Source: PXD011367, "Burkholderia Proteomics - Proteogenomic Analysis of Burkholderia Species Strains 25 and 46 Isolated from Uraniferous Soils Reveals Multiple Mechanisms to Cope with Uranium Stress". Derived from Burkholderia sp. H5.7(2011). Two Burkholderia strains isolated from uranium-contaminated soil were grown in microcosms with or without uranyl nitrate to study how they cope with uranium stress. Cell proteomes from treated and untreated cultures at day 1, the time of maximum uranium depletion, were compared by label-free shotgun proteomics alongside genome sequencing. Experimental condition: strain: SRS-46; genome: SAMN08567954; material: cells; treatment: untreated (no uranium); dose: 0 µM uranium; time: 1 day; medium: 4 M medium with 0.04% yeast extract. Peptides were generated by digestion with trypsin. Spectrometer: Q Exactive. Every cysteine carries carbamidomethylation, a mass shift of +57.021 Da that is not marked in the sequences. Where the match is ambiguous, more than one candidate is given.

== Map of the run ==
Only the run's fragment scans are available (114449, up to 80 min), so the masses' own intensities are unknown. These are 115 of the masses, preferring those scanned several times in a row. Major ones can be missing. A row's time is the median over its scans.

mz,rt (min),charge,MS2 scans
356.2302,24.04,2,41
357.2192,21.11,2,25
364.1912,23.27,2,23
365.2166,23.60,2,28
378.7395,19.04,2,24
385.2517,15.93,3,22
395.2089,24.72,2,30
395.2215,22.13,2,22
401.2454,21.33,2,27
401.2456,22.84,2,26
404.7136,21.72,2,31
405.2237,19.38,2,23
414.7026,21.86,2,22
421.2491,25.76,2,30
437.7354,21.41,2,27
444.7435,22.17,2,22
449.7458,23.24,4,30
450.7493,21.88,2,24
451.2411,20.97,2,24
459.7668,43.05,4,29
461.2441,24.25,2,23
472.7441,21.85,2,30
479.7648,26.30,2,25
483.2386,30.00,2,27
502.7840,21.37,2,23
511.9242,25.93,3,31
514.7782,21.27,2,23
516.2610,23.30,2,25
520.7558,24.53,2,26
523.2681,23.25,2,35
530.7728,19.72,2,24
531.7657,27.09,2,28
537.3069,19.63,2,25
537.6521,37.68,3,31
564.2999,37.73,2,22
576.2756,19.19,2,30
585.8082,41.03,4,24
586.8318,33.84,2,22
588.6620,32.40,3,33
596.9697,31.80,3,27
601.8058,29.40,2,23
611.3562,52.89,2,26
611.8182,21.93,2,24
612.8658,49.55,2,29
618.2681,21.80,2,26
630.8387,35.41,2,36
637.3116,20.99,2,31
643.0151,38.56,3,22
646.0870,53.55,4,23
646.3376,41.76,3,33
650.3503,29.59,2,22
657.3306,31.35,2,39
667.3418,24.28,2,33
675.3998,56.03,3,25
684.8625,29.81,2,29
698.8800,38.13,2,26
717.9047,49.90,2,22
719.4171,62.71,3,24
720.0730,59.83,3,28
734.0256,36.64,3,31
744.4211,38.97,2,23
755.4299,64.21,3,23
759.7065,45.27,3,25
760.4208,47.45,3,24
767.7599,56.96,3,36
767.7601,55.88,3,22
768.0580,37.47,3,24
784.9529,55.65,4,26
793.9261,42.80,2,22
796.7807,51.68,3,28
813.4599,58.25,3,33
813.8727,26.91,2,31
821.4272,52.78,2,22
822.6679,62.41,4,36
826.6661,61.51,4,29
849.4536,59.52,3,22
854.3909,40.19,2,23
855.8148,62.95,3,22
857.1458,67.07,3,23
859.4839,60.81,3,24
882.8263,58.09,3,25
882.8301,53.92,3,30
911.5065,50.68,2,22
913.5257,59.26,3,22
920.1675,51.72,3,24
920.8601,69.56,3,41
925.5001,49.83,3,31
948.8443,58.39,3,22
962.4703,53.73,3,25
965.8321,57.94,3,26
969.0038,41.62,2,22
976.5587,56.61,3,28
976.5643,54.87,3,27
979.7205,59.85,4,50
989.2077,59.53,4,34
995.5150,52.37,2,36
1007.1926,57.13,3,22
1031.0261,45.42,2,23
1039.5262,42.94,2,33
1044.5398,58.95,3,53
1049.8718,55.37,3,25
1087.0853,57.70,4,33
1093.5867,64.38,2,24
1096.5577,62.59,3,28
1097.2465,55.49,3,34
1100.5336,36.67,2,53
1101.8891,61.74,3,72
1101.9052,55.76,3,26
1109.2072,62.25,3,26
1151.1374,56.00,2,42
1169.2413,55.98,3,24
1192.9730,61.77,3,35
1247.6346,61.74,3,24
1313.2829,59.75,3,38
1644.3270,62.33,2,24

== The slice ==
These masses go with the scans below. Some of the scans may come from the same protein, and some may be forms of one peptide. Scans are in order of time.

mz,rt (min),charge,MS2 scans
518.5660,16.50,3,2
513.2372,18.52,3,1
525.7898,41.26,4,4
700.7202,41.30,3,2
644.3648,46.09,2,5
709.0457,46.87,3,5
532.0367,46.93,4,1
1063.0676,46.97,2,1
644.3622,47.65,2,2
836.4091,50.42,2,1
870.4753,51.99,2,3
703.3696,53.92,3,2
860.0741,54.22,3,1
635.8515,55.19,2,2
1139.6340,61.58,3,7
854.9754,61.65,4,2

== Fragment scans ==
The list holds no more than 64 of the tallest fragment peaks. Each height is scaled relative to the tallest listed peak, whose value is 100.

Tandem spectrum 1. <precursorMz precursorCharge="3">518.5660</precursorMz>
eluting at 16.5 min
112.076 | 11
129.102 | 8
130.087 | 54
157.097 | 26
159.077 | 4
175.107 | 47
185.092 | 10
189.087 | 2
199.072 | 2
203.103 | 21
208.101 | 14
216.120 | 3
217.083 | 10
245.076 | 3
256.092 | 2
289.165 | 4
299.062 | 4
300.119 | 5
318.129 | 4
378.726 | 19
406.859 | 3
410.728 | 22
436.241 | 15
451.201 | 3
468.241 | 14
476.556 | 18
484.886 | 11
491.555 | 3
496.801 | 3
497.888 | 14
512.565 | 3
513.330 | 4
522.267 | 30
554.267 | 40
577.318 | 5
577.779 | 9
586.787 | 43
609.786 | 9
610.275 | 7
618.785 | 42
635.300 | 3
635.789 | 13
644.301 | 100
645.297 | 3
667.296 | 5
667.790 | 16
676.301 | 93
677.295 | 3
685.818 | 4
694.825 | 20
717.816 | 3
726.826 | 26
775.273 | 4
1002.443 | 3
Ions assigned: 577.318 (y4), 289.165 (y4²⁺), 410.728 (y6²⁺ +KD), 468.241 (y7²⁺ +D), 554.267 (y9²⁺ +GD), 618.785 (y10²⁺ +E), 676.301 (y11²⁺ +D), 451.201 (y11³⁺), 726.826 (y12²⁺ +T), 484.886 (y12³⁺), 203.103 (b2 +TT), 318.129 (b3 +D), 513.330 (y4-CH4SO), 378.726 (y6-CH4SO²⁺), 436.241 (y7-CH4SO²⁺), 522.267 (y9-CH4SO²⁺), 586.787 (y10-CH4SO²⁺), 609.786 (y10-H2O²⁺), 610.275 (y10-NH3²⁺), 644.301 (y11-CH4SO²⁺), 667.296 (y11-H2O²⁺), 667.790 (y11-NH3²⁺), 694.825 (y12-CH4SO²⁺), 717.816 (y12-H2O²⁺), 185.092 (b2-H2O), 300.119 (b3-H2O), 175.107 (a2), 512.565 (parent-H2O³⁺), 189.087 (int(TD-CO)), 199.072 (int(TD-H2O)), 217.083 (int(TD)), 245.076 (int(DE))
Best hit: TTDEGDDKDRVM(ox)R [99%]
Source protein: a variant or close relative of Arginine--tRNA ligase (argS, A0AAW3NKN2, Burkholderia ubonensis)

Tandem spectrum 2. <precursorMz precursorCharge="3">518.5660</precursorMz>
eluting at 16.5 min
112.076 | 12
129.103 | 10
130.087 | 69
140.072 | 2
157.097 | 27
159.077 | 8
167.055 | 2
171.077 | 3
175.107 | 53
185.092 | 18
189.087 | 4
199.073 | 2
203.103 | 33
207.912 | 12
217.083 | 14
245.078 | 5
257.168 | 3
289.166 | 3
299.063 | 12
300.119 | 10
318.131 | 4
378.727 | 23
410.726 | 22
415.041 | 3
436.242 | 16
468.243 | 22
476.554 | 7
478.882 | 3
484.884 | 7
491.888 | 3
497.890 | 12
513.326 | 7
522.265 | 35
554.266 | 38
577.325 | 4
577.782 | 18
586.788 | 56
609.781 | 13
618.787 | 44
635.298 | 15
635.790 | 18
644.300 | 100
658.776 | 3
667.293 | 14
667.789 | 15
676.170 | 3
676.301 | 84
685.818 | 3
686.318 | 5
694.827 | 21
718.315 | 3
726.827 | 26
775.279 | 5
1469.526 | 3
Same precursor as scan 1 and at about the same time. The peaks in common include scan 1's y4²⁺, y6²⁺, y7²⁺, y9²⁺, y10²⁺, y11²⁺, y12²⁺ and y12³⁺.
Ions assigned: 577.325 (y4), 289.166 (y4²⁺), 410.726 (y6²⁺ +KD), 468.243 (y7²⁺ +D), 554.266 (y9²⁺ +GD), 618.787 (y10²⁺ +E), 676.301 (y11²⁺ +D), 726.827 (y12²⁺ +T), 484.884 (y12³⁺), 203.103 (b2 +TT), 318.131 (b3 +D), 513.326 (y4-CH4SO), 257.168 (y4-CH4SO²⁺), 378.727 (y6-CH4SO²⁺), 436.242 (y7-CH4SO²⁺), 522.265 (y9-CH4SO²⁺), 586.788 (y10-CH4SO²⁺), 609.781 (y10-H2O²⁺), 644.300 (y11-CH4SO²⁺), 667.293 (y11-H2O²⁺), 667.789 (y11-NH3²⁺), 694.827 (y12-CH4SO²⁺), 718.315 (y12-NH3²⁺), 185.092 (b2-H2O), 300.119 (b3-H2O), 175.107 (a2), 189.087 (int(TD-CO)), 199.073 (int(TD-H2O)), 217.083 (int(TD)), 245.078 (int(DE))
Best hit: TTDEGDDKDRVM(ox)R [99%]
Source protein: a variant or close relative of Arginine--tRNA ligase (argS, A0AAW3NKN2, Burkholderia ubonensis)

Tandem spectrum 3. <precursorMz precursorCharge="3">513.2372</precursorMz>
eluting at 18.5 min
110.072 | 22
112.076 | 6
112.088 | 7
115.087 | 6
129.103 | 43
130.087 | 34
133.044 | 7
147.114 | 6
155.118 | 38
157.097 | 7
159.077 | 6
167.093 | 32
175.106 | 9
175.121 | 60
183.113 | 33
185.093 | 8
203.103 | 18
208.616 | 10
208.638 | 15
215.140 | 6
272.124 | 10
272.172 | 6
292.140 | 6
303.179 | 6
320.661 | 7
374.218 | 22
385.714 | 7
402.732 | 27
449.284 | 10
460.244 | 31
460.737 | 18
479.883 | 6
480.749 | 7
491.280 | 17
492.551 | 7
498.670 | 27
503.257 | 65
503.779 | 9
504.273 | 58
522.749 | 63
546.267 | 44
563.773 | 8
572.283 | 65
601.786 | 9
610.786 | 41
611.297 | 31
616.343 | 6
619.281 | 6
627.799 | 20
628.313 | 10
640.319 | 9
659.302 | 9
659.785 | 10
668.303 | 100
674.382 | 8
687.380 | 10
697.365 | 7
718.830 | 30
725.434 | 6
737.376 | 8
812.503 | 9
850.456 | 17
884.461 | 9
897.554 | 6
Compared with scan 1, the neutral mass is about 15.99 Da lighter. Shared peaks include that scan's b2. Shifted by that mass, divided by the ion's charge: scan 1's y6²⁺ to 402.732, y7²⁺ to 460.244, y9²⁺ to 546.267, y10²⁺ to 610.786, y11²⁺ to 668.303.
Ions assigned: 175.121 (y1 +R), 402.732 (y6²⁺), 460.244 (y7²⁺ +D), 546.267 (y9²⁺ +GD), 610.786 (y10²⁺ +E), 668.303 (y11²⁺ +D), 718.830 (y12²⁺ +T), 203.103 (b2 +TT), 601.786 (y10-H2O²⁺), 659.302 (y11-H2O²⁺), 659.785 (y11-NH3²⁺), 185.093 (b2-H2O), 175.106 (a2), 112.088 (R-NH3 immonium)
Best hit: TTDEGDDKDRVMR [99%]
Source protein: a variant or close relative of Arginine--tRNA ligase (argS, A0AAW3NKN2, Burkholderia ubonensis)

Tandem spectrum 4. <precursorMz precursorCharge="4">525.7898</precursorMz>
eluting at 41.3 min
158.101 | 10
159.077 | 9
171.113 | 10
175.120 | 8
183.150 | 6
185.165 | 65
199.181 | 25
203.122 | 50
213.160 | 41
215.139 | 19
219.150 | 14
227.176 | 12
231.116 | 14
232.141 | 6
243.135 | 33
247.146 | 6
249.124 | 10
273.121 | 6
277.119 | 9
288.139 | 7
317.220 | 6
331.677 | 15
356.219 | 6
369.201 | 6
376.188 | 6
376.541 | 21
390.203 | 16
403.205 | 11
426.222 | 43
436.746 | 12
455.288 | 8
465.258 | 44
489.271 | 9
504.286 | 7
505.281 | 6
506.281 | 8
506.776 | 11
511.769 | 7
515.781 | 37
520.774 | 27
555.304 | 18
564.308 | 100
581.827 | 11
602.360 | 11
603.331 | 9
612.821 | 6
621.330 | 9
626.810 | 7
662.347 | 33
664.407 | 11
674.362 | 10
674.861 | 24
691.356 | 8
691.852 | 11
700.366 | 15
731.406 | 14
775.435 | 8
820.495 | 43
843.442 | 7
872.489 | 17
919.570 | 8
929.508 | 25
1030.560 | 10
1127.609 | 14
Ions assigned: 175.120 (y1 +R), 232.141 (y2 +G), 369.201 (y3 +H), 426.222 (y4 +G), 662.347 (y6 +HV), 331.677 (y6²⁺), 775.435 (y7 +L), 872.489 (y8 +P), 436.746 (y8²⁺), 929.508 (y9 +G), 465.258 (y9²⁺), 1030.560 (y10 +T), 515.781 (y10²⁺), 1127.609 (y11 +P), 564.308 (y11²⁺), 376.541 (y11³⁺), 621.330 (y12²⁺ +N), 700.366 (y14²⁺ +SA), 213.160 (b2 +VL), 455.288 (b4 +LE), 602.360 (b5 +F), 506.776 (y10-H2O²⁺), 555.304 (y11-H2O²⁺), 612.821 (y12-NH3²⁺), 691.356 (y14-H2O²⁺), 691.852 (y14-NH3²⁺), 185.165 (a2), 159.077 (int(SA)), 199.181 (int(LL-CO)), 215.139 (int(LE-CO)), 219.150 (int(FV-CO)), 227.176 (int(LL)), 243.135 (int(LE)), 247.146 (int(FV)), 249.124 (int(EF-CO)), 273.121 (int(SAN)), 277.119 (int(EF)), 356.219 (int(LLE)), 376.188 (int(EFV)), 390.203 (int(LEF)), 489.271 (int(LEFV))
Best hit: VLLEFVSANPTGPLHVGHGR [99%]
Source protein: Arginine--tRNA ligase (argS, A0AAW3NKN2, Burkholderia ubonensis)

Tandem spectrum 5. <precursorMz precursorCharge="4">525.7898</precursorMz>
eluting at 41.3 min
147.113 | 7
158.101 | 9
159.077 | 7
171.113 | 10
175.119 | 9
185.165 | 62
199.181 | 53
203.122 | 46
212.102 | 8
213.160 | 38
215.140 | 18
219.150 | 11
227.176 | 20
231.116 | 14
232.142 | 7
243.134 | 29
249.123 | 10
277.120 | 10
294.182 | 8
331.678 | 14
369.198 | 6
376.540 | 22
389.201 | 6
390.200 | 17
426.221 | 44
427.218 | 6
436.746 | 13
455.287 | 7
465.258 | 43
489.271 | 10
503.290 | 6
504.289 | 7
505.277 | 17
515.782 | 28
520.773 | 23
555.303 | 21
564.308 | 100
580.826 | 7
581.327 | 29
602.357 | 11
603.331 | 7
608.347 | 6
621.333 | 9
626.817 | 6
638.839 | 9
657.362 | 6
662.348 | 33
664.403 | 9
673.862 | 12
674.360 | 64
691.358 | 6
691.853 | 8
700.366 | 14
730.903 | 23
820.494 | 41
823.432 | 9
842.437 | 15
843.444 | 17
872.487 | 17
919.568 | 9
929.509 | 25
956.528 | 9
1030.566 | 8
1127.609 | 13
The same precursor as scan 4 and at about the same time. Recurring here: scan 4's y9, y9²⁺, y10²⁺, y11, y11²⁺, y11³⁺, y12²⁺ and y14²⁺.
Ions assigned: 175.119 (y1 +R), 232.142 (y2 +G), 369.198 (y3 +H), 426.221 (y4 +G), 662.348 (y6 +HV), 331.678 (y6²⁺), 872.487 (y8 +PL), 436.746 (y8²⁺), 929.509 (y9 +G), 465.258 (y9²⁺), 515.782 (y10²⁺ +T), 1127.609 (y11 +P), 564.308 (y11²⁺), 376.540 (y11³⁺), 621.333 (y12²⁺ +N), 700.366 (y14²⁺ +SA), 823.432 (y16²⁺ +FV), 213.160 (b2 +VL), 455.287 (b4 +LE), 602.357 (b5 +F), 555.303 (y11-H2O²⁺), 691.358 (y14-H2O²⁺), 691.853 (y14-NH3²⁺), 185.165 (a2), 159.077 (int(SA)), 199.181 (int(LL-CO)), 212.102 (int(NP)), 215.140 (int(LE-CO)), 227.176 (int(LL)), 243.134 (int(LE)), 249.123 (int(EF-CO)), 277.120 (int(EF)), 390.200 (int(LEF)), 489.271 (int(LEFV)), 503.290 (int(LLEF))
Best hit: VLLEFVSANPTGPLHVGHGR [99%]
Source protein: Arginine--tRNA ligase (argS, A0AAW3NKN2, Burkholderia ubonensis)

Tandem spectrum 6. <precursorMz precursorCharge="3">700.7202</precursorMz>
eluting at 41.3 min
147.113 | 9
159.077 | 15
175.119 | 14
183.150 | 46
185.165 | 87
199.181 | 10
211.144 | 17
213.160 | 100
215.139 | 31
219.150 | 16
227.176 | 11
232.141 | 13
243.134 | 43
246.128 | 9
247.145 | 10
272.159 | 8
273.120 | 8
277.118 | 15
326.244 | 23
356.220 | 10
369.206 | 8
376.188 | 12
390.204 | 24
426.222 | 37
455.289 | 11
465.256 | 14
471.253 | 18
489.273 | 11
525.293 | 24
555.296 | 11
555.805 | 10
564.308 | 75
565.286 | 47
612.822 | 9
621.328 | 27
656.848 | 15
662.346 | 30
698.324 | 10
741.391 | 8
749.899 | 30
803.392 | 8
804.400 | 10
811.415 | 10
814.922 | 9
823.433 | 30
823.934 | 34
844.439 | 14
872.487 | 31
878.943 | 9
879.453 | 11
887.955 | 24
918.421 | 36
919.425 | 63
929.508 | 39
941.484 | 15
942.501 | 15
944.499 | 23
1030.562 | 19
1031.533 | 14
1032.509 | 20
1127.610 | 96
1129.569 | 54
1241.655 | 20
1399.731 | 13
The same neutral mass as scan 4, in a different charge state and at about the same time. The peaks in common include that scan's y6, y8, y9, y9²⁺, y10, y11, y11²⁺ and y12²⁺.
Ions assigned: 175.119 (y1 +R), 232.141 (y2 +G), 426.222 (y4 +GH), 525.293 (y5 +V), 662.346 (y6 +H), 872.487 (y8 +PL), 929.508 (y9 +G), 465.256 (y9²⁺), 1030.562 (y10 +T), 1127.610 (y11 +P), 564.308 (y11²⁺), 1241.655 (y12 +N), 621.328 (y12²⁺), 656.848 (y13²⁺ +A), 1399.731 (y14 +S), 749.899 (y15²⁺ +V), 823.433 (y16²⁺ +F), 887.955 (y17²⁺ +E), 944.499 (y18²⁺ +L), 213.160 (b2 +VL), 326.244 (b3 +L), 455.289 (b4 +E), 612.822 (y12-NH3²⁺), 741.391 (y15-NH3²⁺), 814.922 (y16-NH3²⁺), 878.943 (y17-H2O²⁺), 185.165 (a2), 159.077 (int(SA)), 183.150 (int(PL-CO)), 199.181 (int(LL-CO)), 211.144 (int(PL)), 215.139 (int(LE-CO)), 219.150 (int(FV-CO)), 227.176 (int(LL)), 243.134 (int(LE)), 247.145 (int(FV)), 273.120 (int(SAN)), 277.118 (int(EF)), 356.220 (int(LLE)), 376.188 (int(EFV)), 390.204 (int(LEF)), 489.273 (int(LEFV)), 823.934 (y16²⁺ isotope)
Best hit: VLLEFVSANPTGPLHVGHGR [99%]
Source protein: Arginine--tRNA ligase (argS, A0AAW3NKN2, Burkholderia ubonensis)

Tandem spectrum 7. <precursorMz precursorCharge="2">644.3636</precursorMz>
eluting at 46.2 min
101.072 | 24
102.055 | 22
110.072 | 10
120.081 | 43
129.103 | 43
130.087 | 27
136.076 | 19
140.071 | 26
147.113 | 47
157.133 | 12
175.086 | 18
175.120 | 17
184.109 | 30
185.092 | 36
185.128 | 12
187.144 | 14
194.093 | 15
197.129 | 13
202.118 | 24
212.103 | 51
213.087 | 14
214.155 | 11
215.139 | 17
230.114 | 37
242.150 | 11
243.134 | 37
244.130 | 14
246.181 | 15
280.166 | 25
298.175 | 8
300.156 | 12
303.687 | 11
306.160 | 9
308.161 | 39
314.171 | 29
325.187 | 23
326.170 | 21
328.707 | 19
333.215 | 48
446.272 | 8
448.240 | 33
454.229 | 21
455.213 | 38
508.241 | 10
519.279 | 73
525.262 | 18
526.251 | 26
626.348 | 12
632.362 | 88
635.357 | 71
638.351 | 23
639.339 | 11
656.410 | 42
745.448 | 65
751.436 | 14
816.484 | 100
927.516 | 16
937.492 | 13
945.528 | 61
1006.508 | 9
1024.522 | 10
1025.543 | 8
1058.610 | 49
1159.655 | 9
Ions assigned: 147.113 (y1 +K), 246.181 (y2 +V), 333.215 (y3 +S), 448.240 (y4 +D), 519.279 (y5 +A), 632.362 (y6 +L), 745.448 (y7 +L), 816.484 (y8 +A), 945.528 (y9 +E), 1058.610 (y10 +L), 1159.655 (y11 +T), 230.114 (b2 +QT), 129.103 (y1-H2O), 130.087 (y1-NH3), 927.516 (y9-H2O), 212.103 (b2-H2O), 213.087 (b2-NH3), 325.187 (b3-H2O), 326.170 (b3-NH3), 454.229 (b4-H2O), 455.213 (b4-NH3), 525.262 (b5-H2O), 526.251 (b5-NH3), 638.351 (b6-H2O), 639.339 (b6-NH3), 751.436 (b7-H2O), 937.492 (b9-H2O), 101.072 (a1), 202.118 (a2), 635.357 (parent-H2O²⁺), 157.133 (int(AL-CO)), 185.128 (int(AL)), 187.144 (int(TL-CO)), 197.129 (int(TL-H2O)), 215.139 (int(TL)), 243.134 (int(LE)), 300.156 (int(LAD)), 314.171 (int(LEA)), 102.055 (E immonium)
Best hit: QTLEALLADSVK [99%]
Source protein: Arginine--tRNA ligase (argS, A0AAW3NKN2, Burkholderia ubonensis)

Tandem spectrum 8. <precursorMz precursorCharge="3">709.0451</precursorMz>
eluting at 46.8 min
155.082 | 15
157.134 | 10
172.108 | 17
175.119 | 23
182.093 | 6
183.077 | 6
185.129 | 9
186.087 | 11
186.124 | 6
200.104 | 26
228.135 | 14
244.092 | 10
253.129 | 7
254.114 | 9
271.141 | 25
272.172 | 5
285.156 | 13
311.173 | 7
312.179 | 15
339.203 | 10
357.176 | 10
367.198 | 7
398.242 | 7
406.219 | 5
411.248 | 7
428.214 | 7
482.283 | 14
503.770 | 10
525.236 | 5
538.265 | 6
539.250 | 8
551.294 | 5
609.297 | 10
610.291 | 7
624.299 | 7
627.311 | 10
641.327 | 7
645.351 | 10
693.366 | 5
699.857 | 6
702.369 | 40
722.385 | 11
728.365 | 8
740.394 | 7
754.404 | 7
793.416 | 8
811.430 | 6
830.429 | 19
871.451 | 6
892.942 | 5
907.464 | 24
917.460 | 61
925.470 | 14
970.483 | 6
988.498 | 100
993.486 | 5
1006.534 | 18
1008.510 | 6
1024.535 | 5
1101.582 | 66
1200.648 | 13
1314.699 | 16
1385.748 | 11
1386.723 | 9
Ions assigned: 175.119 (y1 +R), 312.179 (y2 +H), 411.248 (y3 +V), 482.283 (y4 +A), 645.351 (y5 +Y), 702.369 (y6 +G), 830.429 (y7 +Q), 917.460 (y8 +S), 988.498 (y9 +A), 1101.582 (y10 +I), 551.294 (y10²⁺), 1200.648 (y11 +V), 1314.699 (y12 +N), 693.366 (y13²⁺ +A), 871.451 (y17²⁺), 200.104 (b2 +QA), 271.141 (b3 +A), 627.311 (b7), 740.394 (b8 +L), 811.430 (b9 +A), 925.470 (b10 +N), 1024.535 (b11 +V), 970.483 (y9-H2O), 182.093 (b2-H2O), 183.077 (b2-NH3), 253.129 (b3-H2O), 254.114 (b3-NH3), 367.198 (b4-NH3), 538.265 (b6-H2O), 539.250 (b6-NH3), 609.297 (b7-H2O), 610.291 (b7-NH3), 722.385 (b8-H2O), 793.416 (b9-H2O), 907.464 (b10-H2O), 1006.534 (b11-H2O), 172.108 (a2), 157.134 (int(AL-CO)), 185.129 (int(AL)), 186.087 (int(AN)), 244.092 (int(GDA)), 285.156 (int(ANV)), 357.176 (int(ALGD)), 398.242 (int(LANV))
Best hit: QAALGDALANVIASQGYAVHR [99%]
Source protein: Arginine--tRNA ligase (argS, A0AAW3NKN2, Burkholderia ubonensis)

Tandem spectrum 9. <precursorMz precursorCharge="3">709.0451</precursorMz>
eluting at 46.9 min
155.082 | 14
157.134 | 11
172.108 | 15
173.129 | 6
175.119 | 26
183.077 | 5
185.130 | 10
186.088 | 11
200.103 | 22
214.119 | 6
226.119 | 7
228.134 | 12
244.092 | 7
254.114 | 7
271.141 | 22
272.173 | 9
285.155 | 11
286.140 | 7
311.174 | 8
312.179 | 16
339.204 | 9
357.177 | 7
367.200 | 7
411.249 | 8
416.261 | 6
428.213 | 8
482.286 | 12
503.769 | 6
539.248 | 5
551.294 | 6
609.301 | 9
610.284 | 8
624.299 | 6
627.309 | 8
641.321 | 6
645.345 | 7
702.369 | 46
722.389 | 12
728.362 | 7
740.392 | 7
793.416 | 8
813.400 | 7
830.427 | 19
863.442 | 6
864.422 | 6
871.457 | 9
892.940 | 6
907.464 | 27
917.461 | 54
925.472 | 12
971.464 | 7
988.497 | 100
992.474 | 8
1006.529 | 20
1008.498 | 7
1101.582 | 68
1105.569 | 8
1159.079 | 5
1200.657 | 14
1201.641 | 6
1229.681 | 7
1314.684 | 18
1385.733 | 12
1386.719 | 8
The same precursor as scan 8 and at about the same time. Recurring here: that scan's y7, y8, y9, y10, y10²⁺, y11, y12 and y17²⁺.
Ions assigned: 175.119 (y1 +R), 312.179 (y2 +H), 411.249 (y3 +V), 482.286 (y4 +A), 645.345 (y5 +Y), 702.369 (y6 +G), 830.427 (y7 +Q), 917.461 (y8 +S), 988.497 (y9 +A), 1101.582 (y10 +I), 551.294 (y10²⁺), 1200.657 (y11 +V), 1314.684 (y12 +N), 1385.733 (y13 +A), 871.457 (y17²⁺), 200.103 (b2 +QA), 271.141 (b3 +A), 627.309 (b7), 740.392 (b8 +L), 925.472 (b10 +AN), 813.400 (y7-NH3), 971.464 (y9-NH3), 183.077 (b2-NH3), 254.114 (b3-NH3), 367.200 (b4-NH3), 539.248 (b6-NH3), 609.301 (b7-H2O), 610.284 (b7-NH3), 722.389 (b8-H2O), 793.416 (b9-H2O), 907.464 (b10-H2O), 1006.529 (b11-H2O), 172.108 (a2), 157.134 (int(AL-CO)), 185.130 (int(AL)), 186.088 (int(AN)), 214.119 (int(NV)), 244.092 (int(GDA)), 285.155 (int(ANV)), 286.140 (int(LGD)), 357.177 (int(ALGD))
Best hit: QAALGDALANVIASQGYAVHR [99%]
Source protein: Arginine--tRNA ligase (argS, A0AAW3NKN2, Burkholderia ubonensis)

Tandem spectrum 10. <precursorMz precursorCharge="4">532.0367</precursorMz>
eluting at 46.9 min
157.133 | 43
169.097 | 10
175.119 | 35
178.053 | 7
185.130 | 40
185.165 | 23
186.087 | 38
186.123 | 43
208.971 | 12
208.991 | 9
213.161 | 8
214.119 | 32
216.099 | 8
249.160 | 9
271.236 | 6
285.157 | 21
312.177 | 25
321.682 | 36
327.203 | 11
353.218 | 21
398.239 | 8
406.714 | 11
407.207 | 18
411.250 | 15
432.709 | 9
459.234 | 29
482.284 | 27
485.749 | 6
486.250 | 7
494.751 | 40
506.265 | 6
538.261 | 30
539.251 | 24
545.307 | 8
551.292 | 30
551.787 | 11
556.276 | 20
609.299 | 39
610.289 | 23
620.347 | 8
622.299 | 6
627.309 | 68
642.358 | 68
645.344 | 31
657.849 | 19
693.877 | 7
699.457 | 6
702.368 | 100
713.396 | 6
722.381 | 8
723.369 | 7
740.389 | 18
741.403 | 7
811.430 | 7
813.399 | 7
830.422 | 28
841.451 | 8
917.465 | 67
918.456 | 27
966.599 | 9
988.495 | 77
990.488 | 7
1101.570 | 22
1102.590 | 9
The same neutral mass as scan 8, at another charge and at about the same time. Recurring here: scan 8's y4, y5, y6, y7, y8, y9, y10 and y10²⁺.
Ions assigned: 175.119 (y1 +R), 312.177 (y2 +H), 411.250 (y3 +V), 482.284 (y4 +A), 645.344 (y5 +Y), 702.368 (y6 +G), 830.422 (y7 +Q), 917.465 (y8 +S), 459.234 (y8²⁺), 988.495 (y9 +A), 494.751 (y9²⁺), 1101.570 (y10 +I), 551.292 (y10²⁺), 657.849 (y12²⁺ +NV), 556.276 (b6), 627.309 (b7 +A), 740.389 (b8 +L), 811.430 (b9 +A), 813.399 (y7-NH3), 407.207 (y7-NH3²⁺), 485.749 (y9-H2O²⁺), 741.403 (y14-NH3²⁺), 538.261 (b6-H2O), 539.251 (b6-NH3), 609.299 (b7-H2O), 610.289 (b7-NH3), 722.381 (b8-H2O), 723.369 (b8-NH3), 157.133 (int(AL-CO)), 185.130 (int(AL)), 185.165 (int(VI-CO)), 186.087 (int(AN)), 186.123 (int(NV-CO)), 213.161 (int(VI)), 214.119 (int(NV)), 216.099 (int(SQ)), 285.157 (int(ANV)), 327.203 (int(NVI)), 398.239 (int(LANV)), 486.250 (y9-H2O²⁺ isotope)
Best hit: QAALGDALANVIASQGYAVHR [99%]
Source protein: Arginine--tRNA ligase (argS, A0AAW3NKN2, Burkholderia ubonensis)

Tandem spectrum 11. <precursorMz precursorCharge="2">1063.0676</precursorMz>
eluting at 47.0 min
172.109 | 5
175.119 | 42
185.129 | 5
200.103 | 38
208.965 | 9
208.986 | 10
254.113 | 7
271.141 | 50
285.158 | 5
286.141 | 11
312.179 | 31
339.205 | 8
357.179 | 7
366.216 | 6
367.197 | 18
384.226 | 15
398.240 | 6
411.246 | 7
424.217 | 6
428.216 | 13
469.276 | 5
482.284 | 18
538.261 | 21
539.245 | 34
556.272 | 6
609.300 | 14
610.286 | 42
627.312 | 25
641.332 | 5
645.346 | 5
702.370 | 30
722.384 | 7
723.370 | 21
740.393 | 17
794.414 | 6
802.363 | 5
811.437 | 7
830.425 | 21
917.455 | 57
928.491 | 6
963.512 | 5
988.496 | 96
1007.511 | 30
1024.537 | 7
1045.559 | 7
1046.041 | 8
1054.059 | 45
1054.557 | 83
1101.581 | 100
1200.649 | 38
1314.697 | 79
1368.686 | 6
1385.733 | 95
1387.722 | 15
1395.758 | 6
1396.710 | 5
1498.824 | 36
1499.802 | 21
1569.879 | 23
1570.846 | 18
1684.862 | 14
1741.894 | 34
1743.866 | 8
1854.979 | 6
The same neutral mass as scan 10, at another charge and at about the same time. The peaks in common include scan 10's y3, y4, y5, y6, y7, y8, y9 and y10.
Ions assigned: 175.119 (y1 +R), 312.179 (y2 +H), 411.246 (y3 +V), 482.284 (y4 +A), 645.346 (y5 +Y), 702.370 (y6 +G), 830.425 (y7 +Q), 917.455 (y8 +S), 988.496 (y9 +A), 1101.581 (y10 +I), 1200.649 (y11 +V), 1314.697 (y12 +N), 1385.733 (y13 +A), 1498.824 (y14 +L), 1684.862 (y16 +DA), 1741.894 (y17 +G), 1854.979 (y18 +L), 963.512 (y19²⁺ +A), 200.103 (b2 +QA), 271.141 (b3 +A), 384.226 (b4 +L), 556.272 (b6 +GD), 627.312 (b7 +A), 740.393 (b8 +L), 811.437 (b9 +A), 1024.537 (b11 +NV), 1368.686 (y13-NH3), 254.113 (b3-NH3), 366.216 (b4-H2O), 367.197 (b4-NH3), 424.217 (b5-NH3), 538.261 (b6-H2O), 539.245 (b6-NH3), 609.300 (b7-H2O), 610.286 (b7-NH3), 722.384 (b8-H2O), 723.370 (b8-NH3), 794.414 (b9-NH3), 1007.511 (b11-NH3), 172.109 (a2), 1054.059 (parent-H2O²⁺), 1054.557 (parent-NH3²⁺), 185.129 (int(AL)), 285.158 (int(ANV)), 286.141 (int(LGD)), 357.179 (int(ALGD)), 398.240 (int(LANV))
Best hit: QAALGDALANVIASQGYAVHR [99%]
Source protein: Arginine--tRNA ligase (argS, A0AAW3NKN2, Burkholderia ubonensis)

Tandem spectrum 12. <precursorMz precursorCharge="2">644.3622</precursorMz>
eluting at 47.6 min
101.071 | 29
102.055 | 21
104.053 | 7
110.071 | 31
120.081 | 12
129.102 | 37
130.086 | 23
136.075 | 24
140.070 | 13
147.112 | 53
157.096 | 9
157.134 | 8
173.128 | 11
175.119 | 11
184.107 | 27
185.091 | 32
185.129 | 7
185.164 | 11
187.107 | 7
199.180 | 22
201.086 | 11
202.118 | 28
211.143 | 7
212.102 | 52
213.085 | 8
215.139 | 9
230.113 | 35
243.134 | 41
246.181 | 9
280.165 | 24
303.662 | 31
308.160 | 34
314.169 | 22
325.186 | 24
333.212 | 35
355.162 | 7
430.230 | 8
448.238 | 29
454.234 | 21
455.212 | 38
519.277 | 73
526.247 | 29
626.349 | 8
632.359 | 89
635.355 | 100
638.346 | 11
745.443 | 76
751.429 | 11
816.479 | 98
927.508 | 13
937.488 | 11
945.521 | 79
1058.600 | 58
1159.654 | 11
Same precursor as scan 7. Shared peaks include that scan's y4, y5, y6, y7, y8, y9, y10 and y11.
Ions assigned: 147.112 (y1 +K), 246.181 (y2 +V), 333.212 (y3 +S), 448.238 (y4 +D), 519.277 (y5 +A), 632.359 (y6 +L), 745.443 (y7 +L), 816.479 (y8 +A), 945.521 (y9 +E), 1058.600 (y10 +L), 1159.654 (y11 +T), 230.113 (b2 +QT), 129.102 (y1-H2O), 130.086 (y1-NH3), 430.230 (y4-H2O), 927.508 (y9-H2O), 212.102 (b2-H2O), 213.085 (b2-NH3), 325.186 (b3-H2O), 455.212 (b4-NH3), 526.247 (b5-NH3), 638.346 (b6-H2O), 751.429 (b7-H2O), 937.488 (b9-H2O), 101.071 (a1), 202.118 (a2), 635.355 (parent-H2O²⁺), 157.134 (int(AL-CO)), 185.129 (int(AL)), 187.107 (int(SV)), 201.086 (int(EA)), 215.139 (int(TL)), 243.134 (int(LE)), 314.169 (int(LEA)), 102.055 (E immonium)
Best hit: QTLEALLADSVK [99%]
Source protein: Arginine--tRNA ligase (argS, A0AAW3NKN2, Burkholderia ubonensis)

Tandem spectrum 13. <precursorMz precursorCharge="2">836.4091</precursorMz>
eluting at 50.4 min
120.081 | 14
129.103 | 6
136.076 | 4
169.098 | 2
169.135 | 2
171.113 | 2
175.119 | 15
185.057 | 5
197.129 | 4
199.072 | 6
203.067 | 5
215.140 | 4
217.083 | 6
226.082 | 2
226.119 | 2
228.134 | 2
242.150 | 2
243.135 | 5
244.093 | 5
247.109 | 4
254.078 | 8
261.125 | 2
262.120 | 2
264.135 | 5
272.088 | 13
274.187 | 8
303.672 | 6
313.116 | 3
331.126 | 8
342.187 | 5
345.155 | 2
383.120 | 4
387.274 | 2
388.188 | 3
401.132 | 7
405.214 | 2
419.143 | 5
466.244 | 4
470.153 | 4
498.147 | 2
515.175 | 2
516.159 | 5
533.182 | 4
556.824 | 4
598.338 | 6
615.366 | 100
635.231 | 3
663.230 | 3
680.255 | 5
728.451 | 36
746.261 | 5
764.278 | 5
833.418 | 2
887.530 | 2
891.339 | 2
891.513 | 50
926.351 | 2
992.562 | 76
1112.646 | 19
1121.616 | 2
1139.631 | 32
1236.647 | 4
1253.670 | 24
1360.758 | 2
Ions assigned: 175.119 (y1 +R), 274.187 (y2 +V), 387.274 (y3 +I), 615.366 (y5 +PM), 728.451 (y6 +I), 891.513 (y7 +Y), 992.562 (y8 +T), 1139.631 (y9 +F), 1253.670 (y10 +N), 203.067 (b2 +DS), 419.143 (b4 +SE), 533.182 (b5 +N), 680.255 (b6 +F), 598.338 (y5-NH3), 1121.616 (y9-H2O), 1236.647 (y10-NH3), 185.057 (b2-H2O), 272.088 (b3-H2O), 401.132 (b4-H2O), 515.175 (b5-H2O), 516.159 (b5-NH3), 663.230 (b6-NH3), 764.278 (b7-NH3), 926.351 (b8-H2O), 199.072 (int(SE-H2O)), 217.083 (int(SE)), 226.082 (int(EN-H2O)), 244.093 (int(EN)), 262.120 (int(NF)), 313.116 (int(SEN-H2O)), 331.126 (int(SEN)), 342.187 (int(IPM)), 120.081 (F immonium), 136.076 (Y immonium)
Best hit: DSSENFTYIPMIVR [99%]
Source protein: NAD-dependent aldehyde dehydrogenase associated with FdhD (DM43_5535, A0AA88Z536, Burkholderia cepacia)

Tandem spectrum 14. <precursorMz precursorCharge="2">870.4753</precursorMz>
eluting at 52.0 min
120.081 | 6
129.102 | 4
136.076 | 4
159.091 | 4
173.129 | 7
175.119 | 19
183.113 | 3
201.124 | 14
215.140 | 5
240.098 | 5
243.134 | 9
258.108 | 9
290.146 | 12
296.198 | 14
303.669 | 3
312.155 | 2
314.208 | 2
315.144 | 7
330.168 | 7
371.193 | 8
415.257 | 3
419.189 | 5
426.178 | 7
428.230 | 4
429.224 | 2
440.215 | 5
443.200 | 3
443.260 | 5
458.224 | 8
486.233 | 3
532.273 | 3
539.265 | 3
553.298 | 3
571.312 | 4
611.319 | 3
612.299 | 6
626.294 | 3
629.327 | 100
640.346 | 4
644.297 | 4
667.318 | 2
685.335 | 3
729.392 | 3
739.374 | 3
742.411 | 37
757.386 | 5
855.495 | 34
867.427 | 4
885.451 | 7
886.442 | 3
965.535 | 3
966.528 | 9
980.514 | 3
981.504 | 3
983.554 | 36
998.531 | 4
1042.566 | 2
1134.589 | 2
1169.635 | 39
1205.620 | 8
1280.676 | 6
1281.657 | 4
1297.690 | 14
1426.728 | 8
Ions assigned: 175.119 (y1 +R), 290.146 (y2 +D), 419.189 (y3 +E), 532.273 (y4 +L), 629.327 (y5 +P), 742.411 (y6 +L), 855.495 (y7 +L), 983.554 (y8 +Q), 1169.635 (y9 +W), 1297.690 (y10 +Q), 1426.728 (y11 +E), 201.124 (b2 +IS), 314.208 (b3 +L), 571.312 (b5 +EQ), 757.386 (b6 +W), 885.451 (b7 +Q), 998.531 (b8 +L), 611.319 (y5-H2O), 612.299 (y5-NH3), 965.535 (y8-H2O), 966.528 (y8-NH3), 1280.676 (y10-NH3), 640.346 (y10-H2O²⁺), 183.113 (b2-H2O), 296.198 (b3-H2O), 553.298 (b5-H2O), 739.374 (b6-H2O), 980.514 (b8-H2O), 981.504 (b8-NH3), 173.129 (a2), 729.392 (a6), 215.140 (int(LE-CO)), 240.098 (int(EQ-H2O)), 243.134 (int(LE)), 258.108 (int(EQ)), 312.155 (int(SLE-H2O)), 315.144 (int(QW)), 330.168 (int(SLE)), 371.193 (int(LEQ)), 428.230 (int(WQL)), 458.224 (int(SLEQ)), 159.091 (W immonium)
Best hit: ISLEQWQLLPLEDR [99%]
Source protein: NAD-dependent aldehyde dehydrogenase associated with FdhD (DM43_5535, A0AA88Z536, Burkholderia cepacia)

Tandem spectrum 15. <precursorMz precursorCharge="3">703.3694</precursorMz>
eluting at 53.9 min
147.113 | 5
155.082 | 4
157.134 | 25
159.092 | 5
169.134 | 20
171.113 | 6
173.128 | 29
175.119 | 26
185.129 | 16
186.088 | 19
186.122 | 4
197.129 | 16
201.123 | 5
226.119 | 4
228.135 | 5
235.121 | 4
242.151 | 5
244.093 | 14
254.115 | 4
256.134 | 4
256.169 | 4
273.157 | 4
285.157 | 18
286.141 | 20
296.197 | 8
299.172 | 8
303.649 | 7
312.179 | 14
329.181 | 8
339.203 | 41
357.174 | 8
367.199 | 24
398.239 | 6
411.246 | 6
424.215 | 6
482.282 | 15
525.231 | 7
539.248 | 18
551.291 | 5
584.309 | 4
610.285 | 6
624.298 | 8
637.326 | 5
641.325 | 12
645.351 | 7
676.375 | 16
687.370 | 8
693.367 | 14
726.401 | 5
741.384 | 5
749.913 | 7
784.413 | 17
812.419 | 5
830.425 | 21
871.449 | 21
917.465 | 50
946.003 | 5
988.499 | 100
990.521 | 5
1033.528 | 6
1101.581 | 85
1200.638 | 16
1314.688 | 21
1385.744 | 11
Against scan 8, this peptide measures about 17.03 Da lighter. Shared peaks include scan 8's y8, y9, y10, y10²⁺, y11, y12, y13²⁺ and y17²⁺. Shifted by that mass: scan 8's b3 to 254.115, b7 to 610.285.
Ions assigned: 175.119 (y1 +R), 312.179 (y2 +H), 411.246 (y3 +V), 482.282 (y4 +A), 645.351 (y5 +Y), 830.425 (y7 +QG), 917.465 (y8 +S), 988.499 (y9 +A), 1101.581 (y10 +I), 551.291 (y10²⁺), 1200.638 (y11 +V), 1314.688 (y12 +N), 1385.744 (y13 +A), 693.367 (y13²⁺), 749.913 (y14²⁺ +L), 871.449 (y17²⁺ +GDA), 254.115 (b3 +(pyro)-QAA), 367.199 (b4 +L), 424.215 (b5 +G), 539.248 (b6 +D), 610.285 (b7 +A), 741.384 (y14-NH3²⁺), 990.521 (y20-NH3²⁺), 155.082 (a2), 226.119 (a3), 339.203 (a4), 157.134 (int(AL-CO)), 171.113 (int(LG)), 185.129 (int(AL)), 186.088 (int(AN)), 242.151 (int(ALG)), 244.093 (int(GDA)), 285.157 (int(ANV)), 286.141 (int(LGD)), 299.172 (int(LAN)), 398.239 (int(LANV))
Best hit: (pyro)-QAALGDALANVIASQGYAVHR [99%]
Source protein: Arginine--tRNA ligase (argS, A0AAW3NKN2, Burkholderia ubonensis)

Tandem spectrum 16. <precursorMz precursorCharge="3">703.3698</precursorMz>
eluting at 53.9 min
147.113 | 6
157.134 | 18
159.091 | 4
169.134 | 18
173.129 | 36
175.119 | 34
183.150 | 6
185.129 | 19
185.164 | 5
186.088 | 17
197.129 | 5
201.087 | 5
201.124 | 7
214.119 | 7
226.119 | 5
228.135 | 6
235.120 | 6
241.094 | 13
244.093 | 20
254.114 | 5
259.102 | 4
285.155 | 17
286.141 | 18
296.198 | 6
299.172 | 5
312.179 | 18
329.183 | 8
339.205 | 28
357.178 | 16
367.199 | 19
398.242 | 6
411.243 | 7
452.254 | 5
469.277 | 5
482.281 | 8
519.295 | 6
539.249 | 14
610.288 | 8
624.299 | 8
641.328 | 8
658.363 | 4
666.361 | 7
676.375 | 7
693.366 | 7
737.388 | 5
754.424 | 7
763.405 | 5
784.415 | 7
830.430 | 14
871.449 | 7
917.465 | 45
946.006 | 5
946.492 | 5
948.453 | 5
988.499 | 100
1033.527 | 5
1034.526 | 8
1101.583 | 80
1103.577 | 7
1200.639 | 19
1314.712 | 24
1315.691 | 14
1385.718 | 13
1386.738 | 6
Same precursor as scan 15 and at about the same time. Shared peaks include scan 15's y8, y9, y10, y11, y12, y13, y13²⁺ and y17²⁺.
Ions assigned: 175.119 (y1 +R), 312.179 (y2 +H), 411.243 (y3 +V), 482.281 (y4 +A), 830.430 (y7 +QGY), 917.465 (y8 +S), 988.499 (y9 +A), 1101.583 (y10 +I), 1200.639 (y11 +V), 1314.712 (y12 +N), 1385.718 (y13 +A), 693.366 (y13²⁺), 871.449 (y17²⁺), 666.361 (y20³⁺ +AAL), 254.114 (b3 +(pyro)-QAA), 367.199 (b4 +L), 539.249 (b6 +GD), 610.288 (b7 +A), 1103.577 (b12-NH3), 226.119 (a3), 339.205 (a4), 157.134 (int(AL-CO)), 185.129 (int(AL)), 186.088 (int(AN)), 214.119 (int(NV)), 244.093 (int(GDA)), 285.155 (int(ANV)), 286.141 (int(LGD)), 299.172 (int(LAN)), 357.178 (int(ALGD)), 398.242 (int(LANV))
Best hit: (pyro)-QAALGDALANVIASQGYAVHR [99%]
Source protein: Arginine--tRNA ligase (argS, A0AAW3NKN2, Burkholderia ubonensis)

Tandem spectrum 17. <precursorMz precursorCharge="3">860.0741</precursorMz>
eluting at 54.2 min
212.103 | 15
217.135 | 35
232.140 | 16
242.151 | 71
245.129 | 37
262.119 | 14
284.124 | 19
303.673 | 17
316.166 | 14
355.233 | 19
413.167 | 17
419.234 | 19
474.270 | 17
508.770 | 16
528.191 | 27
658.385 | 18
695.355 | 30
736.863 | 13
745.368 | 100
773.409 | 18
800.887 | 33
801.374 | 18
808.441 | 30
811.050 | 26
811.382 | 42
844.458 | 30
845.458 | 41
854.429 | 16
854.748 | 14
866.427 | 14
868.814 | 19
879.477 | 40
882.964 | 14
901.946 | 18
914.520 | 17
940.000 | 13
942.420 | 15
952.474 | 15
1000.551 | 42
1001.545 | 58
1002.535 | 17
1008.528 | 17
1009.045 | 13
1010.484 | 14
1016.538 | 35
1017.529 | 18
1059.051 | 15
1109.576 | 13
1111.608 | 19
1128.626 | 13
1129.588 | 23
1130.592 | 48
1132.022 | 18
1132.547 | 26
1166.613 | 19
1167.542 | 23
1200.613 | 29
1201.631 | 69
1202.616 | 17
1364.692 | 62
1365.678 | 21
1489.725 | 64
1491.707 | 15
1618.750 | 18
Ions assigned: none
Best hit: unidentified

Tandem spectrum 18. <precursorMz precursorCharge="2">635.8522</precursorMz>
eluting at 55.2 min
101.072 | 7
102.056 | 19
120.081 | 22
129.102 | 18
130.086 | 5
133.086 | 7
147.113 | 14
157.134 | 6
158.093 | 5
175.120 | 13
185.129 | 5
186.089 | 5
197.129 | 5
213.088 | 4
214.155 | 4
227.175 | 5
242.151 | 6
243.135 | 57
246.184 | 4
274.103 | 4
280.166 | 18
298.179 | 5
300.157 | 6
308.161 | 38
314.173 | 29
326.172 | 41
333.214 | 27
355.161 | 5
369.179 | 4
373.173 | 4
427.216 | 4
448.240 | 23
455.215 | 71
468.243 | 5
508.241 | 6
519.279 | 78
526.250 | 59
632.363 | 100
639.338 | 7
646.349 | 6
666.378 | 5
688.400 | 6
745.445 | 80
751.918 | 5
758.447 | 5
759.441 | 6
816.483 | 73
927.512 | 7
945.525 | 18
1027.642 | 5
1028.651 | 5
Against scan 12, this peptide measures about 17.02 Da lighter. Shared peaks include scan 12's y2, y3, y4, y5, y6, y7, y8 and y9. Shifted by that mass: scan 12's b2 to 213.088.
Ions assigned: 147.113 (y1 +K), 246.184 (y2 +V), 333.214 (y3 +S), 448.240 (y4 +D), 519.279 (y5 +A), 632.363 (y6 +L), 745.445 (y7 +L), 816.483 (y8 +A), 945.525 (y9 +E), 213.088 (b2 +(pyro)-QT), 326.172 (b3 +L), 455.215 (b4 +E), 526.250 (b5 +A), 639.338 (b6 +L), 129.102 (y1-H2O), 130.086 (y1-NH3), 927.512 (y9-H2O), 308.161 (b3-H2O), 508.241 (b5-H2O), 298.179 (a3), 157.134 (int(AL-CO)), 185.129 (int(AL)), 227.175 (int(LL)), 243.135 (int(LE)), 274.103 (int(ADS)), 300.157 (int(LAD)), 314.173 (int(LEA)), 373.173 (int(ADSV)), 101.072 (Q immonium), 102.056 (E immonium)
Best hit: (pyro)-QTLEALLADSVK [99%]
Source protein: Arginine--tRNA ligase (argS, A0AAW3NKN2, Burkholderia ubonensis)

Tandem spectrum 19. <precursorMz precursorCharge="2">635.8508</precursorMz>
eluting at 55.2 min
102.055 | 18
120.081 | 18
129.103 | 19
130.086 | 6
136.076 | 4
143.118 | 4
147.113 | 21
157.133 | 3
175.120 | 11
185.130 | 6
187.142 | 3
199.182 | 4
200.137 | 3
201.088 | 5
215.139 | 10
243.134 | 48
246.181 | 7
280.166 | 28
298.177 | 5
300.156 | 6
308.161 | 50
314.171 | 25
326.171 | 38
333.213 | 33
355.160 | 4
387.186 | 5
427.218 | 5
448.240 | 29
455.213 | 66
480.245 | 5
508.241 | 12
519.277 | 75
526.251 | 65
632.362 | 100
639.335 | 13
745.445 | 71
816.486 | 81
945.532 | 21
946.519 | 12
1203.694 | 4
Same precursor as scan 18 and at about the same time. The peaks in common include scan 18's y2, y3, y4, y5, y6, y7, y8 and y9.
Ions assigned: 147.113 (y1 +K), 246.181 (y2 +V), 333.213 (y3 +S), 448.240 (y4 +D), 519.277 (y5 +A), 632.362 (y6 +L), 745.445 (y7 +L), 816.486 (y8 +A), 945.532 (y9 +E), 326.171 (b3 +(pyro)-QTL), 455.213 (b4 +E), 526.251 (b5 +A), 639.335 (b6 +L), 129.103 (y1-H2O), 130.086 (y1-NH3), 308.161 (b3-H2O), 508.241 (b5-H2O), 298.177 (a3), 427.218 (a4), 157.133 (int(AL-CO)), 185.130 (int(AL)), 187.142 (int(TL-CO)), 201.088 (int(EA)), 215.139 (int(TL)), 243.134 (int(LE)), 300.156 (int(LAD)), 314.171 (int(LEA)), 387.186 (int(LADS)), 102.055 (E immonium)
Best hit: (pyro)-QTLEALLADSVK [99%]
Source protein: Arginine--tRNA ligase (argS, A0AAW3NKN2, Burkholderia ubonensis)

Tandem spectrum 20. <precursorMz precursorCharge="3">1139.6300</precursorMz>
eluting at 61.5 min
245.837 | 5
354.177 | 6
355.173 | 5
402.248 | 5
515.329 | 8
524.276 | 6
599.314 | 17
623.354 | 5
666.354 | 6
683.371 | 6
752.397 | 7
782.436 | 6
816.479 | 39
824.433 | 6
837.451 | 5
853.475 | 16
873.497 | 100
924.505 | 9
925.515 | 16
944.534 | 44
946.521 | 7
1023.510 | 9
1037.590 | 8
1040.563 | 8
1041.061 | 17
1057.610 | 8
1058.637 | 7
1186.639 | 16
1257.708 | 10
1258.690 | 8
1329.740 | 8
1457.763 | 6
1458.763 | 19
Ions assigned: 402.248 (y3 +NLR), 515.329 (y4 +I), 816.479 (y7 +PGF), 873.497 (y8 +G), 944.534 (y9 +A), 1057.610 (y10 +I), 1186.639 (y11 +E), 1257.708 (y12 +A), 1457.763 (y14 +EA), 1040.563 (y21²⁺), 683.371 (b6), 782.436 (b7 +V), 853.475 (b8 +A), 924.505 (b9 +A), 1037.590 (b10 +L), 666.354 (b6-NH3), 354.177 (int(AQPG)), 1041.061 (y21²⁺ isotope)
Best hit: QLAEQIVAALTAQPGAQGLVEAAEIAGPGFINLR [90%]
Source protein: Arginine--tRNA ligase (argS, A0AAW3NKN2, Burkholderia ubonensis)

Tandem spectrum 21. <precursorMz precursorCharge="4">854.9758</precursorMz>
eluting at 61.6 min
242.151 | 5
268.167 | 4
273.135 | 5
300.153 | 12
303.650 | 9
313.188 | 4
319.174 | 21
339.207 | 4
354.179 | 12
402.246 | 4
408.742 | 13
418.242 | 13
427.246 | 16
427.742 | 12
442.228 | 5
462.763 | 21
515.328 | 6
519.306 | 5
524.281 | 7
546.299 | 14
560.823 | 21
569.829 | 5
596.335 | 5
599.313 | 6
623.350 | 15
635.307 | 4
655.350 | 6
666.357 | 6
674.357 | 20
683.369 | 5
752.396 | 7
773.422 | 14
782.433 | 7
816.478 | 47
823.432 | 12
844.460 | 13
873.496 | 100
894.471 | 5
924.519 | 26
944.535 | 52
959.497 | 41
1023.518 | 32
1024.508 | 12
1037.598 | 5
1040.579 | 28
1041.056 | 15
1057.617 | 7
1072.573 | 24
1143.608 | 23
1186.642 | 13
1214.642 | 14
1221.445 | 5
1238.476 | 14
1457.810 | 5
Same neutral mass as scan 20, in a different charge state and at about the same time. The peaks in common include scan 20's y3, y4, y7, y8, y9, y10, y11 and y21²⁺.
Ions assigned: 402.246 (y3 +NLR), 515.328 (y4 +I), 816.478 (y7 +PGF), 408.742 (y7²⁺), 873.496 (y8 +G), 944.535 (y9 +A), 1057.617 (y10 +I), 1186.642 (y11 +E), 1040.579 (y21²⁺), 242.151 (b2 +QL), 313.188 (b3 +A), 442.228 (b4 +E), 683.369 (b6 +QI), 782.433 (b7 +V), 924.519 (b9 +AA), 1037.598 (b10 +L), 666.357 (b6-NH3), 300.153 (int(VEA)), 354.179 (int(AQPG)), 524.281 (int(PGAQGL))
Best hit: QLAEQIVAALTAQPGAQGLVEAAEIAGPGFINLR [90%]
Source protein: Arginine--tRNA ligase (argS, A0AAW3NKN2, Burkholderia ubonensis)

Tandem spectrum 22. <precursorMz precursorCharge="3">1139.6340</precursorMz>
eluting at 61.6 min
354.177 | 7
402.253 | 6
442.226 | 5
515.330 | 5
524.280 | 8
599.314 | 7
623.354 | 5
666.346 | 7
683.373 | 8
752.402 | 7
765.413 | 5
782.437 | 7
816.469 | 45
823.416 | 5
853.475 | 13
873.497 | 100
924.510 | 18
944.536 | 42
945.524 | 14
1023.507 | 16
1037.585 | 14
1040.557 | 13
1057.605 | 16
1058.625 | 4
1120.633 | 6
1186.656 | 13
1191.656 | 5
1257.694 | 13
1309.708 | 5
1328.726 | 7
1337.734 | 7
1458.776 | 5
The same neutral mass as scan 21, at another charge and at about the same time. Shared peaks include scan 21's y3, y4, y7, y8, y9, y10, y11 and y21²⁺.
Ions assigned: 402.253 (y3 +NLR), 515.330 (y4 +I), 816.469 (y7 +PGF), 873.497 (y8 +G), 944.536 (y9 +A), 1057.605 (y10 +I), 1186.656 (y11 +E), 1257.694 (y12 +A), 1328.726 (y13 +A), 1040.557 (y21²⁺), 442.226 (b4), 683.373 (b6 +QI), 782.437 (b7 +V), 853.475 (b8 +A), 924.510 (b9 +A), 1037.585 (b10 +L), 1337.734 (b13 +TAQ), 1309.708 (y27-NH3²⁺), 666.346 (b6-NH3), 765.413 (b7-NH3), 1120.633 (b11-H2O), 1191.656 (b12-H2O), 354.177 (int(AQPG)), 524.280 (int(PGAQGL))
Best hit: QLAEQIVAALTAQPGAQGLVEAAEIAGPGFINLR [90%]
Source protein: Arginine--tRNA ligase (argS, A0AAW3NKN2, Burkholderia ubonensis)

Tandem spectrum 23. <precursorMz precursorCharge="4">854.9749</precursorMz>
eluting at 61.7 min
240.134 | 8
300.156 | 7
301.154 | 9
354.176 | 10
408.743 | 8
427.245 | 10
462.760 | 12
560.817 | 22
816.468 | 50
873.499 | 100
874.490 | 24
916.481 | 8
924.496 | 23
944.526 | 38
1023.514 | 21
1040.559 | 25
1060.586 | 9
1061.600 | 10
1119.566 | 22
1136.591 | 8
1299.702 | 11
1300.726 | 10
The same neutral mass as scan 20, at another charge and at about the same time. The peaks in common include that scan's y7, y8, y9 and y21²⁺.
Ions assigned: 816.468 (y7), 408.743 (y7²⁺), 873.499 (y8 +G), 944.526 (y9 +A), 1040.559 (y21²⁺), 300.156 (int(VEA)), 354.176 (int(AQPG))
Best hit: QLAEQIVAALTAQPGAQGLVEAAEIAGPGFINLR [60%]
Source protein: Arginine--tRNA ligase (argS, A0AAW3NKN2, Burkholderia ubonensis), if the peptide is right

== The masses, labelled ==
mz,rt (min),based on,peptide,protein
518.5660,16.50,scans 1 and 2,TTDEGDDKDRVM(ox)R,a variant or close relative of argS
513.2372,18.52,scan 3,TTDEGDDKDRVMR,a variant or close relative of argS
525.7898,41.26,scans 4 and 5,VLLEFVSANPTGPLHVGHGR,argS
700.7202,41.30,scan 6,VLLEFVSANPTGPLHVGHGR,argS
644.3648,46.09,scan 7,QTLEALLADSVK,argS
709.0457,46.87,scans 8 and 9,QAALGDALANVIASQGYAVHR,argS
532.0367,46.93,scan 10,QAALGDALANVIASQGYAVHR,argS
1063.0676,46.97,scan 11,QAALGDALANVIASQGYAVHR,argS
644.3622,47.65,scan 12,QTLEALLADSVK,argS
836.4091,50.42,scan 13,DSSENFTYIPMIVR,NAD-dependent aldehyde dehydrogenase associated with FdhD (A0AA88Z536)
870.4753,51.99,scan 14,ISLEQWQLLPLEDR,NAD-dependent aldehyde dehydrogenase associated with FdhD (A0AA88Z536)
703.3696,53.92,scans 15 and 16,(pyro)-QAALGDALANVIASQGYAVHR,argS
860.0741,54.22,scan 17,not assigned,-
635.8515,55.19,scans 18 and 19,(pyro)-QTLEALLADSVK,argS
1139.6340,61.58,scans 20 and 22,QLAEQIVAALTAQPGAQGLVEAAEIAGPGFINLR,argS
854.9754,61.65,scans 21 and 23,QLAEQIVAALTAQPGAQGLVEAAEIAGPGFINLR,argS

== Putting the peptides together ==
- Scans 1, 2, 3, 4, 5, 6, 7, 8, 9, 10, 11, 12, 15, 16, 18, 19, 20, 21 and 22: 5 peptides of Arginine--tRNA ligase (argS, A0AAW3NKN2, Burkholderia ubonensis) or of its close relatives. Scan 23 may belong here too.
- Scans 13 and 14: 2 peptides of NAD-dependent aldehyde dehydrogenase associated with FdhD (DM43_5535, A0AA88Z536, Burkholderia cepacia). These scans cover residues 15-28 and 38-51 of its 160 residues.